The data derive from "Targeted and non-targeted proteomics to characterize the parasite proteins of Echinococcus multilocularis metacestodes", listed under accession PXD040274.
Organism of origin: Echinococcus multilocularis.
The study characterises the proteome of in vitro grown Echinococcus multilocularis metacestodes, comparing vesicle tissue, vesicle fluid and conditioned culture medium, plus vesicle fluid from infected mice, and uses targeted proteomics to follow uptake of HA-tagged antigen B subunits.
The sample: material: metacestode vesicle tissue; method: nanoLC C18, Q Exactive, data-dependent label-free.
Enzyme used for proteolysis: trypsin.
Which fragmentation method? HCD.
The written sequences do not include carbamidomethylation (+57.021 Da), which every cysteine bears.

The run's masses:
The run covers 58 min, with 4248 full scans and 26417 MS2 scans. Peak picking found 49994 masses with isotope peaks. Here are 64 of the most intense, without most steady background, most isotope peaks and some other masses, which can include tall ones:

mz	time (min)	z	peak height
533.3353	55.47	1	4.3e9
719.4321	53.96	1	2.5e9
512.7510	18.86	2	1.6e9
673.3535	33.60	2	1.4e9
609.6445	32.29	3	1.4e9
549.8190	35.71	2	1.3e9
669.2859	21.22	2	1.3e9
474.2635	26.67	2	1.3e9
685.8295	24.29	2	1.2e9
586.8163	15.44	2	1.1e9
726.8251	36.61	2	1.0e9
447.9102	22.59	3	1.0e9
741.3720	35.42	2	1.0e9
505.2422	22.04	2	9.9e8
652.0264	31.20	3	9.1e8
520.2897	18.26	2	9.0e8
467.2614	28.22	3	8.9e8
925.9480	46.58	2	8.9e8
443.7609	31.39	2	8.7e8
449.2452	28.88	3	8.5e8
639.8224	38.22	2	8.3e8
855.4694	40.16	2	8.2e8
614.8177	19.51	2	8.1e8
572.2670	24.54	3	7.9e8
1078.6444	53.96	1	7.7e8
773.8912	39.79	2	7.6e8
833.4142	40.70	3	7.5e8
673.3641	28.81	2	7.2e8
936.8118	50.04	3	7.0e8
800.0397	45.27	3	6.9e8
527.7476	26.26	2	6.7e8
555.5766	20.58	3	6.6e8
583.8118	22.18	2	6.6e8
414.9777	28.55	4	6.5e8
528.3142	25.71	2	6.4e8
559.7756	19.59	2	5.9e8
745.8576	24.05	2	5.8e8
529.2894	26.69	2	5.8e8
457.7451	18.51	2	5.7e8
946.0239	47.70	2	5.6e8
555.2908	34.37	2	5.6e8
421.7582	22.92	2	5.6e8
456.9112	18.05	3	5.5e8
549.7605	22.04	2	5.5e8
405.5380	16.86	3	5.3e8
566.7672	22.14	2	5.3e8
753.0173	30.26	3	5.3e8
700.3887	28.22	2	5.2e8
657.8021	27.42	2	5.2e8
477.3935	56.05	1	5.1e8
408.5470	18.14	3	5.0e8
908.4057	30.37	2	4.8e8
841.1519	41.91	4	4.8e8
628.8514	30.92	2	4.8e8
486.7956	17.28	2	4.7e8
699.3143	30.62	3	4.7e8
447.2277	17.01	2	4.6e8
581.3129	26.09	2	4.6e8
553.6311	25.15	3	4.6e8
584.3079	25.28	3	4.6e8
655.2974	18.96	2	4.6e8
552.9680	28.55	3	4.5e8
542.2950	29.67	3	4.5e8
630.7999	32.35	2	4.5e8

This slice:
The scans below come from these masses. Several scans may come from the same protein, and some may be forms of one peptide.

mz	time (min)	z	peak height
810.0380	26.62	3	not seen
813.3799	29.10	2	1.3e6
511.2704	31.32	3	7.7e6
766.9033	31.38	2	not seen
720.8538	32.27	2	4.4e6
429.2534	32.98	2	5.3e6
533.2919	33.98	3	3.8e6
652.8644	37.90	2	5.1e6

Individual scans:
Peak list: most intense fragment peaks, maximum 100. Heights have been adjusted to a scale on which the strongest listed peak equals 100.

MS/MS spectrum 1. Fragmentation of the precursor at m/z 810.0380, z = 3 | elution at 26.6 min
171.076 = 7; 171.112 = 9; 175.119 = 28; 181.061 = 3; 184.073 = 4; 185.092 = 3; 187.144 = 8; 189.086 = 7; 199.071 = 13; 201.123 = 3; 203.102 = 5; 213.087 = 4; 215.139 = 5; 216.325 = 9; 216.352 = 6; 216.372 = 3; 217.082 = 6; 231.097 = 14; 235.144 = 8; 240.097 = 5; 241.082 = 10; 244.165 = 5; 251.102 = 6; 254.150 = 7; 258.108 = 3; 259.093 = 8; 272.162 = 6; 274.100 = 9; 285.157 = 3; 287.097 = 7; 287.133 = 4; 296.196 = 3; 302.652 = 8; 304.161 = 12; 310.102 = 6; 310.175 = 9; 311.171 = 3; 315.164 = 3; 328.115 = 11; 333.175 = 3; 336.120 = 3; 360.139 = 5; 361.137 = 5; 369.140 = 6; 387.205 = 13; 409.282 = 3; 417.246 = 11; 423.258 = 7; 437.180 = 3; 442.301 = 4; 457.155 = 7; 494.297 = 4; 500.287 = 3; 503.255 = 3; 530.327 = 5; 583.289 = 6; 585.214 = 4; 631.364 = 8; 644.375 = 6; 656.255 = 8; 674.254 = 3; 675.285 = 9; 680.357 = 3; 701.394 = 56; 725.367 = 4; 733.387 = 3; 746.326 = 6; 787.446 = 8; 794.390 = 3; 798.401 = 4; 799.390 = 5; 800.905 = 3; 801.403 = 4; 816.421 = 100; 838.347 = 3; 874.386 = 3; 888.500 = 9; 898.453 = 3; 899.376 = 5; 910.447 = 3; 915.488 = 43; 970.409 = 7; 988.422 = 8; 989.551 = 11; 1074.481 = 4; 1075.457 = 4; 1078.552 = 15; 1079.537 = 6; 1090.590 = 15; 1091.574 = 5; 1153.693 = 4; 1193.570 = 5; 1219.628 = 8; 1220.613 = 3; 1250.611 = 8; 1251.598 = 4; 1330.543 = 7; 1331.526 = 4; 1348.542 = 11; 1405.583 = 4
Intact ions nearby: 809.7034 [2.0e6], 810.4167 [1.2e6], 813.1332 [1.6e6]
First choice: ESEEQAKDASTGDYVDGNLIER with an M+2 precursor, probability 99%
From: Glycerol 3 phosphate acyltransferase 3 (EmuJ_000573200, A0A068Y0W2)
Labelled peaks: y1 = 175.119, a2 = 189.086, b2-H2O = 199.071, b2 = 217.082, internal EE-CO = 231.097, internal EQ-H2O = 240.097, internal EE-H2O = 241.082, internal EQ = 258.108, internal EE = 259.093, internal GNL = 285.157, internal DGN = 287.097, y2-NH3 = 287.133, y2 = 304.161, internal AKD = 315.164, b3-H2O = 328.115, internal GDY = 336.120, internal STGD = 361.137, y3 = 417.246, b4-H2O = 457.155, y4 = 530.327, b5-H2O = 585.214, y5 = 644.375, b6-H2O = 656.255, y6 = 701.394, y7-NH3 = 799.390, y7 = 816.421, y8-NH3 = 898.453, b8-H2O = 899.376, y8 = 915.488, b9-H2O = 970.409, b9 = 988.422, b10 = 1075.457, y9 = 1078.552, y10 = 1193.570, y11 = 1250.611, b13-H2O = 1330.543, b13-NH3 = 1331.526, b13 = 1348.542

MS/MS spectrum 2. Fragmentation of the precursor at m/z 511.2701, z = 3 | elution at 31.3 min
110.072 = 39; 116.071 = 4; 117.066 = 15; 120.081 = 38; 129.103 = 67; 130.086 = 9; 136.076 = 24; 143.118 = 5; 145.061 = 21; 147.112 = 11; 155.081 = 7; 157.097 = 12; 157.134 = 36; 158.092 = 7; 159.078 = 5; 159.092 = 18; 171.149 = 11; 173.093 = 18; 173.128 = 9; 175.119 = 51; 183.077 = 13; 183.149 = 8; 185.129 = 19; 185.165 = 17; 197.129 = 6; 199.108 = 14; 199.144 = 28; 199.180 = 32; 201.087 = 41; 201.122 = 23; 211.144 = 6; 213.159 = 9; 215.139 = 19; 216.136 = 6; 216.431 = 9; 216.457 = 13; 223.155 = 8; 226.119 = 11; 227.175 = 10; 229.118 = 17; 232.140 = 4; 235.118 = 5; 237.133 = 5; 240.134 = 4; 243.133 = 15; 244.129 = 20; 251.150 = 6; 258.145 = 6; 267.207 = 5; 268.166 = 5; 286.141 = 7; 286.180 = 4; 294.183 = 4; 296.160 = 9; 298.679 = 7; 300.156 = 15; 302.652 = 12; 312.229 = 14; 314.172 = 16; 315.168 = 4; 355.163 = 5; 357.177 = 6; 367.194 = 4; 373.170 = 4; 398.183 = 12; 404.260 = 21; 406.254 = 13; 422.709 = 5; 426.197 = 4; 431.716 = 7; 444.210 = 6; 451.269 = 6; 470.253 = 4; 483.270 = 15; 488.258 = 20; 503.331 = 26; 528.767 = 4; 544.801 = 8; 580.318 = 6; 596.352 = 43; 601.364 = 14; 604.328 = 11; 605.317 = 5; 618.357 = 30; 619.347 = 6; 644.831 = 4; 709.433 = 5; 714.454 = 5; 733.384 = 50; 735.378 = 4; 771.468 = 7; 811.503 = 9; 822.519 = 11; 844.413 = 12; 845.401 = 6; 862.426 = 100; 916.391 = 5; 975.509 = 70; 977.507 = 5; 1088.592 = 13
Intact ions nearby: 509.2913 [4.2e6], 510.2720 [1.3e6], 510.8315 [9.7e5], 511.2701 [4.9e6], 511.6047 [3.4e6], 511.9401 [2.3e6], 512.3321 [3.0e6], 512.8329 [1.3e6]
First choice: SGVEAIIEDDVTKR, probability 99%
From: Glycerol 3 phosphate acyltransferase 3 (EmuJ_000573200, A0A068Y0W2)
Labelled peaks: a2 = 117.066, b2 = 145.061, y1-NH3 = 158.092, y1 = 175.119, a3 = 216.136, b3-H2O = 226.119, b3 = 244.129, internal GVE = 286.141, internal EAI-H2O = 296.160, internal VEA = 300.156, internal EAI = 314.172, b4-H2O = 355.163, internal GVEA = 357.177, y6++ = 367.194, b4 = 373.170, y3 = 404.260, y7-H2O++ = 422.709, b5-H2O = 426.197, y7++ = 431.716, b5 = 444.210, y8++ = 488.258, y4 = 503.331, y9++ = 544.801, y10++ = 580.318, y5 = 618.357, y6 = 733.384, y7-H2O = 844.413, y7-NH3 = 845.401, y7 = 862.426, y8 = 975.509, y9 = 1088.592
Another precursor seems to contribute: VVIIPAGVPR (2+, m/z 510.83): b2 = 199.144, b3 = 312.229, y6 = 596.352, y7 = 709.433, y8 = 822.519

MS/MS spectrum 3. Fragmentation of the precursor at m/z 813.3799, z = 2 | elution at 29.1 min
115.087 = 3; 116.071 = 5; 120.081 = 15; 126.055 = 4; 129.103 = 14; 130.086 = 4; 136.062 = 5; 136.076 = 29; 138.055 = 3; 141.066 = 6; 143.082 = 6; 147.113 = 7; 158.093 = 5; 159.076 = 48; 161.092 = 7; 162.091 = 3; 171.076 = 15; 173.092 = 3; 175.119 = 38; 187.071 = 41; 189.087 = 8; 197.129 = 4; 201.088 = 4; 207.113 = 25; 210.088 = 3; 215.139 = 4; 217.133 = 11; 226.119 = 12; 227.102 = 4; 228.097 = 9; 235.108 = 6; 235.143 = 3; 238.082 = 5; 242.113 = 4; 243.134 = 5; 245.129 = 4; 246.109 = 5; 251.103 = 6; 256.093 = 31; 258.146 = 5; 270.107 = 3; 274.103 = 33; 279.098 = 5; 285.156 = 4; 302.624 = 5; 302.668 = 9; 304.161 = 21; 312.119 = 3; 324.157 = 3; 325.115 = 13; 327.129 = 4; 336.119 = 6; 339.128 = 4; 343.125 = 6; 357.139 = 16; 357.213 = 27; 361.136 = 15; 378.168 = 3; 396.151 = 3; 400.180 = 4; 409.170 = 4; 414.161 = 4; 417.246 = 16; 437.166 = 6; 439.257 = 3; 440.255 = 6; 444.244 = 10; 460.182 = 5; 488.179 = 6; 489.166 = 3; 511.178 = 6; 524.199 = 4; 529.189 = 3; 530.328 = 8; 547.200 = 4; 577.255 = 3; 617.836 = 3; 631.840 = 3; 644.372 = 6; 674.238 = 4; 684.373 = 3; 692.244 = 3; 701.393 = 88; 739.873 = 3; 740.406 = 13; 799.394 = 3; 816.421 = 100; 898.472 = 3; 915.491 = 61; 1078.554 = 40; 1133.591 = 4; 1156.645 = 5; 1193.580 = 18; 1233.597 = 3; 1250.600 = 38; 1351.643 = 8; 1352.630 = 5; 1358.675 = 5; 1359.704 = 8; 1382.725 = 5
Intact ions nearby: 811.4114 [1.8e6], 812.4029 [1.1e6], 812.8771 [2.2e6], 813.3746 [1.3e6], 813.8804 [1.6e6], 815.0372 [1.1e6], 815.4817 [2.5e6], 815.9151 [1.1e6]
First choice: DASTGDYVDGNLIER with an M+1 precursor, probability 99%
From: Glycerol 3 phosphate acyltransferase 3 (EmuJ_000573200, A0A068Y0W2)
Labelled peaks: imm Y = 136.076, y1-NH3 = 158.093, a2 = 159.076, internal ST-CO = 161.092, internal ST-H2O = 171.076, y1 = 175.119, b2 = 187.071, internal ST = 189.087, internal IE-CO = 215.139, internal IE = 243.134, a3 = 246.109, internal DY-CO = 251.103, b3-H2O = 256.093, b3 = 274.103, internal DY = 279.098, internal GNL = 285.156, y2 = 304.161, internal GDY = 336.119, b4-H2O = 357.139, internal STGD = 361.136, internal DYV = 378.168, internal DGNL = 400.180, b5-H2O = 414.161, y3 = 417.246, internal TGDY = 437.166, b6-H2O = 529.189, y4 = 530.328, b6 = 547.200, y5 = 644.372, y6-NH3 = 684.373, y6 = 701.393, y7-NH3 = 799.394, y7 = 816.421, y8 = 915.491, y9 = 1078.554, y10 = 1193.580, y11 = 1250.600, y12 = 1351.643

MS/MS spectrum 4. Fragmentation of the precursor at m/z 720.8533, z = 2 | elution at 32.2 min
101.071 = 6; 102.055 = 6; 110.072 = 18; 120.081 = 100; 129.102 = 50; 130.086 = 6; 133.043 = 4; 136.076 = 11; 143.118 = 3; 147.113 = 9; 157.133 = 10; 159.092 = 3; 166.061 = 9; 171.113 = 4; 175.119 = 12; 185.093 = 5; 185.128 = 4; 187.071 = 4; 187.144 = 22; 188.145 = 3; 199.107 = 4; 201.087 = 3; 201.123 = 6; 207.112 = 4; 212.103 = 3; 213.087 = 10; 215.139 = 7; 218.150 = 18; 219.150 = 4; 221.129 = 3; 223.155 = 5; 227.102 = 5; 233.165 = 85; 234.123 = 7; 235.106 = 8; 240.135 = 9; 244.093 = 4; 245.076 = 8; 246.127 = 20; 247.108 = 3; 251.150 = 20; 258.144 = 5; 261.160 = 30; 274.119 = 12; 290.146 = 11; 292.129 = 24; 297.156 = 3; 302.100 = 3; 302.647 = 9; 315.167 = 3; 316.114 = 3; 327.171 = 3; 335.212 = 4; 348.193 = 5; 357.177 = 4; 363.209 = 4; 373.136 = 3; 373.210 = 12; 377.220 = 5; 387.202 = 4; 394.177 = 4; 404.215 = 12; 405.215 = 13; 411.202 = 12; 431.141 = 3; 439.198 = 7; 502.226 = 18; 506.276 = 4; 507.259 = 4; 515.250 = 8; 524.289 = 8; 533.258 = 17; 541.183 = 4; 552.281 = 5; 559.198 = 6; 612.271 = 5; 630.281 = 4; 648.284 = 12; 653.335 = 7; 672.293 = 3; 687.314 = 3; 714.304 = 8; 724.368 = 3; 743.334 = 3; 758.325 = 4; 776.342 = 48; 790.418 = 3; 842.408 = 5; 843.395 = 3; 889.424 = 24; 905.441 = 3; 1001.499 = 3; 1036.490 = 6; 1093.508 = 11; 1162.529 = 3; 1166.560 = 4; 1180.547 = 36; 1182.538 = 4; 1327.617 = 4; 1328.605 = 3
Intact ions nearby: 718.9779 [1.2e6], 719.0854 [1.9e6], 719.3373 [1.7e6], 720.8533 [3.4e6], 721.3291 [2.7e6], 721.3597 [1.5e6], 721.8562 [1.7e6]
First choice: IFSGFIGADEGEKA, probability 99%
From: Glycerol 3 phosphate acyltransferase 3 (EmuJ_000573200, A0A068Y0W2)
Labelled peaks: imm E = 102.055, imm F = 120.081, internal IG-CO = 143.118, internal IG = 171.113, internal AD = 187.071, y2-NH3 = 201.123, internal FS-CO = 207.112, y2 = 218.150, a2 = 233.165, internal FS = 235.106, internal EK-H2O = 240.135, internal GAD = 244.093, internal DE = 245.076, internal EK = 258.144, b2 = 261.160, internal FSG-H2O = 274.119, internal FSG = 292.129, internal GEK-H2O = 297.156, internal DEG = 302.100, internal GEK = 315.167, internal ADE = 316.114, b3 = 348.193, internal IGAD = 357.177, internal GADE = 373.136, a4 = 377.220, b4-H2O = 387.202, y4 = 404.215, b4 = 405.215, internal DEGE = 431.141, internal FSGF = 439.198, y5-H2O = 515.250, a5 = 524.289, y5 = 533.258, b5 = 552.281, y6 = 648.284, y8-H2O = 758.325, y8 = 776.342, y9 = 889.424, y10 = 1036.490, y11 = 1093.508, y12-H2O = 1162.529, y12 = 1180.547, y13 = 1327.617

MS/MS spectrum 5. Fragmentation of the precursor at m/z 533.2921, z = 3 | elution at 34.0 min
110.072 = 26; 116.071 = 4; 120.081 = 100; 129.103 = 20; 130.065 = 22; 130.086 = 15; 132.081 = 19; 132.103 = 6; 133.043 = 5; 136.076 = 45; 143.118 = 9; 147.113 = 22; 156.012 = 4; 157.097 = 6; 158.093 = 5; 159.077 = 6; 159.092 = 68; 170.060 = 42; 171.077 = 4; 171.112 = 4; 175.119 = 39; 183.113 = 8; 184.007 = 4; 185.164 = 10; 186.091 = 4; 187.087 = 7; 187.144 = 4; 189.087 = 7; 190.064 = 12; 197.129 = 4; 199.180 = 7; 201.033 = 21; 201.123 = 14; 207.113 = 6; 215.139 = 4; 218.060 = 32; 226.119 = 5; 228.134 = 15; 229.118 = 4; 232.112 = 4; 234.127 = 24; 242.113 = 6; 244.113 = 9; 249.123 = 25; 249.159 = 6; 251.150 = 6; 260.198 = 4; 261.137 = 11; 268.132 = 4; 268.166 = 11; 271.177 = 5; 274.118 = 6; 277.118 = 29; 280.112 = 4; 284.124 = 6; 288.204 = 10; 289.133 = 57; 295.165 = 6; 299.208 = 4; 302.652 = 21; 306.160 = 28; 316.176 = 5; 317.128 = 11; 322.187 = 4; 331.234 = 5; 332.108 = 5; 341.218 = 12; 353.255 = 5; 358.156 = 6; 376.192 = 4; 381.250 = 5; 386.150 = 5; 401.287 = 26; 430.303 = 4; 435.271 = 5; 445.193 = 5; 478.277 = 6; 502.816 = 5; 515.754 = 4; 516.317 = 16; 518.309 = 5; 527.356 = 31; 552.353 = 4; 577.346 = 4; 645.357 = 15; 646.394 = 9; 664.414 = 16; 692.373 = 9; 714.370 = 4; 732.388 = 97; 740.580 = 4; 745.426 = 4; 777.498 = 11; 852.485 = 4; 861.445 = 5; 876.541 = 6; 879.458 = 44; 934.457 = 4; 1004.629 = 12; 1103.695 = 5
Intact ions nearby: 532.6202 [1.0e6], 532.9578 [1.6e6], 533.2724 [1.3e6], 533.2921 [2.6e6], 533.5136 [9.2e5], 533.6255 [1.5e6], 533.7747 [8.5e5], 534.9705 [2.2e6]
First choice: GCFEVGAVIHPVAIK with an M+1 precursor, probability 99%
From: Glycerol 3 phosphate acyltransferase 3 (EmuJ_000573200, A0A068Y0W2)
Labelled peaks: imm H = 110.072, imm F = 120.081, y1-H2O = 129.103, y1-NH3 = 130.086, imm C(cam) = 133.043, y1 = 147.113, a2 = 190.064, b2 = 218.060, internal VGA = 228.134, y2 = 260.198, internal PVA = 268.166, y3 = 331.234, internal GAVI = 341.218, internal PVAI = 381.250, y4 = 430.303, y10++ = 502.816, y5 = 527.356, y11++ = 552.353, y6 = 664.414, y7 = 777.498, y10 = 1004.629, y11 = 1103.695

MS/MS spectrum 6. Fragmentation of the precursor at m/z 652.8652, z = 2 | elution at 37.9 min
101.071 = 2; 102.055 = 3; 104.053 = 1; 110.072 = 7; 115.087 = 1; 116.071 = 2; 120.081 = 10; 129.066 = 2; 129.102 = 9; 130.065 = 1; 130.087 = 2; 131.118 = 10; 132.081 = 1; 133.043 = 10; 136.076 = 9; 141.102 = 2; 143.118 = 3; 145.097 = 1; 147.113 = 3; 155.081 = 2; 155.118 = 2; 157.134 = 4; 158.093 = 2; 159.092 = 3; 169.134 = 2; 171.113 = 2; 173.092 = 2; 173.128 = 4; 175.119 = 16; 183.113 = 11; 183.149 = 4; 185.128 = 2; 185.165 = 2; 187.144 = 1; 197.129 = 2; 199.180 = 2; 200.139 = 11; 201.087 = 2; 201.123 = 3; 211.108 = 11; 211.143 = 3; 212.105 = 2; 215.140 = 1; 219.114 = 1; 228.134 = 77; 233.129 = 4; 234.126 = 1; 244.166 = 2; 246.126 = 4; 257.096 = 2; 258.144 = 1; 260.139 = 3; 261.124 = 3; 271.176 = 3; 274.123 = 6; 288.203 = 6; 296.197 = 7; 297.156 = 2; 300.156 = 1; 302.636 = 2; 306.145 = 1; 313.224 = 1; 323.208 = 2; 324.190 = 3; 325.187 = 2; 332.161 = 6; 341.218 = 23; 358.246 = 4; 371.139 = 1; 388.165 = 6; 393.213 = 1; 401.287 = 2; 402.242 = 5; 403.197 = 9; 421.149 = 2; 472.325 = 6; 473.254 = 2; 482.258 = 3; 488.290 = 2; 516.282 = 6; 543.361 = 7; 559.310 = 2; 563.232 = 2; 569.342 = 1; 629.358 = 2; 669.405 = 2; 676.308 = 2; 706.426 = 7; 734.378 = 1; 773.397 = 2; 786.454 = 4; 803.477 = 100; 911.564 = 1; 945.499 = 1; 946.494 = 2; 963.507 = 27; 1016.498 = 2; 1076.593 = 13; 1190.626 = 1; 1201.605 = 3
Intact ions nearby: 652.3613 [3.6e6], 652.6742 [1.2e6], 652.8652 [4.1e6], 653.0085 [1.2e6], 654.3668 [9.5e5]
First choice: LNLCPYAAIIR with an M+1 precursor, probability 99%
From: Glycerol 3 phosphate acyltransferase 3 (EmuJ_000573200, A0A068Y0W2)
Labelled peaks: imm C(cam) = 133.043, imm Y = 136.076, internal AI-CO = 157.134, y1-NH3 = 158.093, y1 = 175.119, internal AI = 185.128, a2 = 200.139, b2-NH3 = 211.108, b2 = 228.134, internal PY-CO = 233.129, internal LC-CO = 246.126, internal PY = 261.124, y2-NH3 = 271.176, internal LC = 274.123, y2 = 288.203, internal YAA = 306.145, a3 = 313.224, b3-H2O = 323.208, b3-NH3 = 324.190, internal PYA = 332.161, b3 = 341.218, internal NLC = 388.165, y3 = 401.287, y7++ = 402.242, internal PYAA = 403.197, y4 = 472.325, y8++ = 482.258, internal PYAAI = 516.282, y5 = 543.361, y6 = 706.426, y7-NH3 = 786.454, y7 = 803.477, y8 = 963.507, y9 = 1076.593, y10 = 1190.626

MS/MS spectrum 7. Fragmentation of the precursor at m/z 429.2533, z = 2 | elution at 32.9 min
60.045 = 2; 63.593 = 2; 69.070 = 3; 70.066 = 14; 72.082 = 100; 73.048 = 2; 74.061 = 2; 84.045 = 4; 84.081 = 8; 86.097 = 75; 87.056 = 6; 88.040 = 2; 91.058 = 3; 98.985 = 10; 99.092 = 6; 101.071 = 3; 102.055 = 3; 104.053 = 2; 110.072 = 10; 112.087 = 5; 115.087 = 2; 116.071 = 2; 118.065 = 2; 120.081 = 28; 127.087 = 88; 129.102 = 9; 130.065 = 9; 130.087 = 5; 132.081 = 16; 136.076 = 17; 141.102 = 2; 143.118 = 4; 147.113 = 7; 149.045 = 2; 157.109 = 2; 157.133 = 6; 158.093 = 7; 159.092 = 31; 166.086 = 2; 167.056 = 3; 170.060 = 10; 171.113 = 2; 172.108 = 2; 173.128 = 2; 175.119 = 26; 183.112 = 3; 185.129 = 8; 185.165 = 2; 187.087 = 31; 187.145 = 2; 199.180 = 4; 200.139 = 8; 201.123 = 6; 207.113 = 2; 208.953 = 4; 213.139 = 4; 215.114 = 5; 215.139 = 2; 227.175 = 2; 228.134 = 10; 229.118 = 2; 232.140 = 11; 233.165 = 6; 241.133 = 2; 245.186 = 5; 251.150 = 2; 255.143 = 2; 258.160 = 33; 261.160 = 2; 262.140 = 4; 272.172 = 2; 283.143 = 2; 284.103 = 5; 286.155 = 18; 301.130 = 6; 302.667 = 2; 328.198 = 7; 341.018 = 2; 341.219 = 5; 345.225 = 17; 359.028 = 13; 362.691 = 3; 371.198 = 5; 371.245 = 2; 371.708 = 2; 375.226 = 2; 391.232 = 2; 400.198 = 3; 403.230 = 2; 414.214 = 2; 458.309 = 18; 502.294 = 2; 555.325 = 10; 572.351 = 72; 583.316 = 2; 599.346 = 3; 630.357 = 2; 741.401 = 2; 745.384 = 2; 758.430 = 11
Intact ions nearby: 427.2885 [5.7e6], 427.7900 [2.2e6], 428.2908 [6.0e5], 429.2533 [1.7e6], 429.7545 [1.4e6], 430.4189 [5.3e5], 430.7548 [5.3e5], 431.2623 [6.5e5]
First choice: VWNLLGR, probability 99%
From: Glycerol 3 phosphate acyltransferase 3 (EmuJ_000573200, A0A068Y0W2)
Labelled peaks: imm V = 72.082, imm L/I = 86.097, imm N = 87.056, imm R-NH3 = 112.087, internal LG-CO = 143.118, y1-H2O = 157.109, y1-NH3 = 158.093, imm W = 159.092, internal LG = 171.113, y1 = 175.119, internal LL-CO = 199.180, internal NL-CO = 200.139, y2-NH3 = 215.114, internal LL = 227.175, internal NL = 228.134, y2 = 232.140, a2 = 258.160, b2 = 286.155, internal WN = 301.130, y3-NH3 = 328.198, internal NLL = 341.219, y3 = 345.225, b3 = 400.198, internal WNL = 414.214, y4 = 458.309, y5-NH3 = 555.325, y5 = 572.351, y6-NH3 = 741.401, y6 = 758.430

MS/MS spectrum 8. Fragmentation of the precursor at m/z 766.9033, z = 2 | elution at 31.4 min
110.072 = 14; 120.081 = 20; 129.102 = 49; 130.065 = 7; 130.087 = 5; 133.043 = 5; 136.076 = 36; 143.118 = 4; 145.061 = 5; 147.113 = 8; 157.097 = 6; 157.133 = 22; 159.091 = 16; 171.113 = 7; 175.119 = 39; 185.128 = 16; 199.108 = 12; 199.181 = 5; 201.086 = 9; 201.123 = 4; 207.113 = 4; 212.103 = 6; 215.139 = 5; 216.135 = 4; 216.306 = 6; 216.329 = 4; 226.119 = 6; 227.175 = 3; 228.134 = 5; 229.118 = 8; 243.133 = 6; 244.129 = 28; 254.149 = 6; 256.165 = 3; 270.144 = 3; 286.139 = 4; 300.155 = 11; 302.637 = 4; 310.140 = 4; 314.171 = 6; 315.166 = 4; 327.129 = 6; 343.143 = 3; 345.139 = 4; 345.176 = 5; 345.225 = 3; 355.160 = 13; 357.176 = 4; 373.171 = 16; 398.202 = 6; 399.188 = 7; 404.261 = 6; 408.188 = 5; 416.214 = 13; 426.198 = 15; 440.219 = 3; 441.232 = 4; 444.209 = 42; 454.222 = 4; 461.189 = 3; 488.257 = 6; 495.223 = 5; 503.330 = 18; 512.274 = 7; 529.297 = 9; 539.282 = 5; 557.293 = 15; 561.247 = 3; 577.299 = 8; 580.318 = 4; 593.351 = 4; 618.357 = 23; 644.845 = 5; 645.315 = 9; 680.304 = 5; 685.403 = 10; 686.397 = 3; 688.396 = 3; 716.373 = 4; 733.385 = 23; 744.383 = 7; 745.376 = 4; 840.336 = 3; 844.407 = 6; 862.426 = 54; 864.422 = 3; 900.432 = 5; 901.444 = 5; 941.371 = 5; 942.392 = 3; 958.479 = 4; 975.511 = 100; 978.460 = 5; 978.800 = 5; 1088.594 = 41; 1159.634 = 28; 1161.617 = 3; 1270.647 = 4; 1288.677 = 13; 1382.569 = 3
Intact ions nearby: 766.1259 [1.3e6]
First choice: SGVEAIIEDDVTKR with an M+1 precursor, probability 99%
From: Glycerol 3 phosphate acyltransferase 3 (EmuJ_000573200, A0A068Y0W2)
Labelled peaks: internal GV-CO = 129.102, b2 = 145.061, internal GV = 157.097, internal AI-CO = 157.133, y1 = 175.119, internal AI = 185.128, internal II-CO = 199.181, internal EA = 201.086, internal VT = 201.123, internal IE-CO = 215.139, a3 = 216.135, b3-H2O = 226.119, internal II = 227.175, internal VE = 229.118, internal IE = 243.133, b3 = 244.129, internal GVE = 286.139, internal VEA = 300.155, internal EAI = 314.171, a4 = 345.176, b4-H2O = 355.160, internal GVEA = 357.176, b4 = 373.171, y3 = 404.261, a5 = 416.214, b5-H2O = 426.198, b5 = 444.209, y8++ = 488.257, y4 = 503.330, a6 = 529.297, b6-H2O = 539.282, b6 = 557.293, y10++ = 580.318, y5 = 618.357, y11++ = 644.845, y6 = 733.385, y7 = 862.426, y8-NH3 = 958.479, y8 = 975.511, y9 = 1088.594, y10 = 1159.634, y11 = 1288.677

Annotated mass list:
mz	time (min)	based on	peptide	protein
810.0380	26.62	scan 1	ESEEQAKDASTGDYVDGNLIER with an M+2 precursor	Glycerol 3 phosphate acyltransferase 3 (A0A068Y0W2)
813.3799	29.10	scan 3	DASTGDYVDGNLIER with an M+1 precursor	Glycerol 3 phosphate acyltransferase 3 (A0A068Y0W2)
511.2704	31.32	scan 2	SGVEAIIEDDVTKR	Glycerol 3 phosphate acyltransferase 3 (A0A068Y0W2)
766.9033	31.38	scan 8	SGVEAIIEDDVTKR with an M+1 precursor	Glycerol 3 phosphate acyltransferase 3 (A0A068Y0W2)
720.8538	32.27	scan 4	IFSGFIGADEGEKA	Glycerol 3 phosphate acyltransferase 3 (A0A068Y0W2)
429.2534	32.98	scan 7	VWNLLGR	Glycerol 3 phosphate acyltransferase 3 (A0A068Y0W2)
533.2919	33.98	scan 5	GCFEVGAVIHPVAIK with an M+1 precursor	Glycerol 3 phosphate acyltransferase 3 (A0A068Y0W2)
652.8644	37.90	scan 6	LNLCPYAAIIR with an M+1 precursor	Glycerol 3 phosphate acyltransferase 3 (A0A068Y0W2)

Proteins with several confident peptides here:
- Scans 1, 2, 3, 4, 5, 6, 7 and 8: 7 peptides of Glycerol 3 phosphate acyltransferase 3 (EmuJ_000573200, A0A068Y0W2). These scans cover residues 64-85, 118-131, 139-145, 220-230, 337-351 and 441-454 of its 454 residues.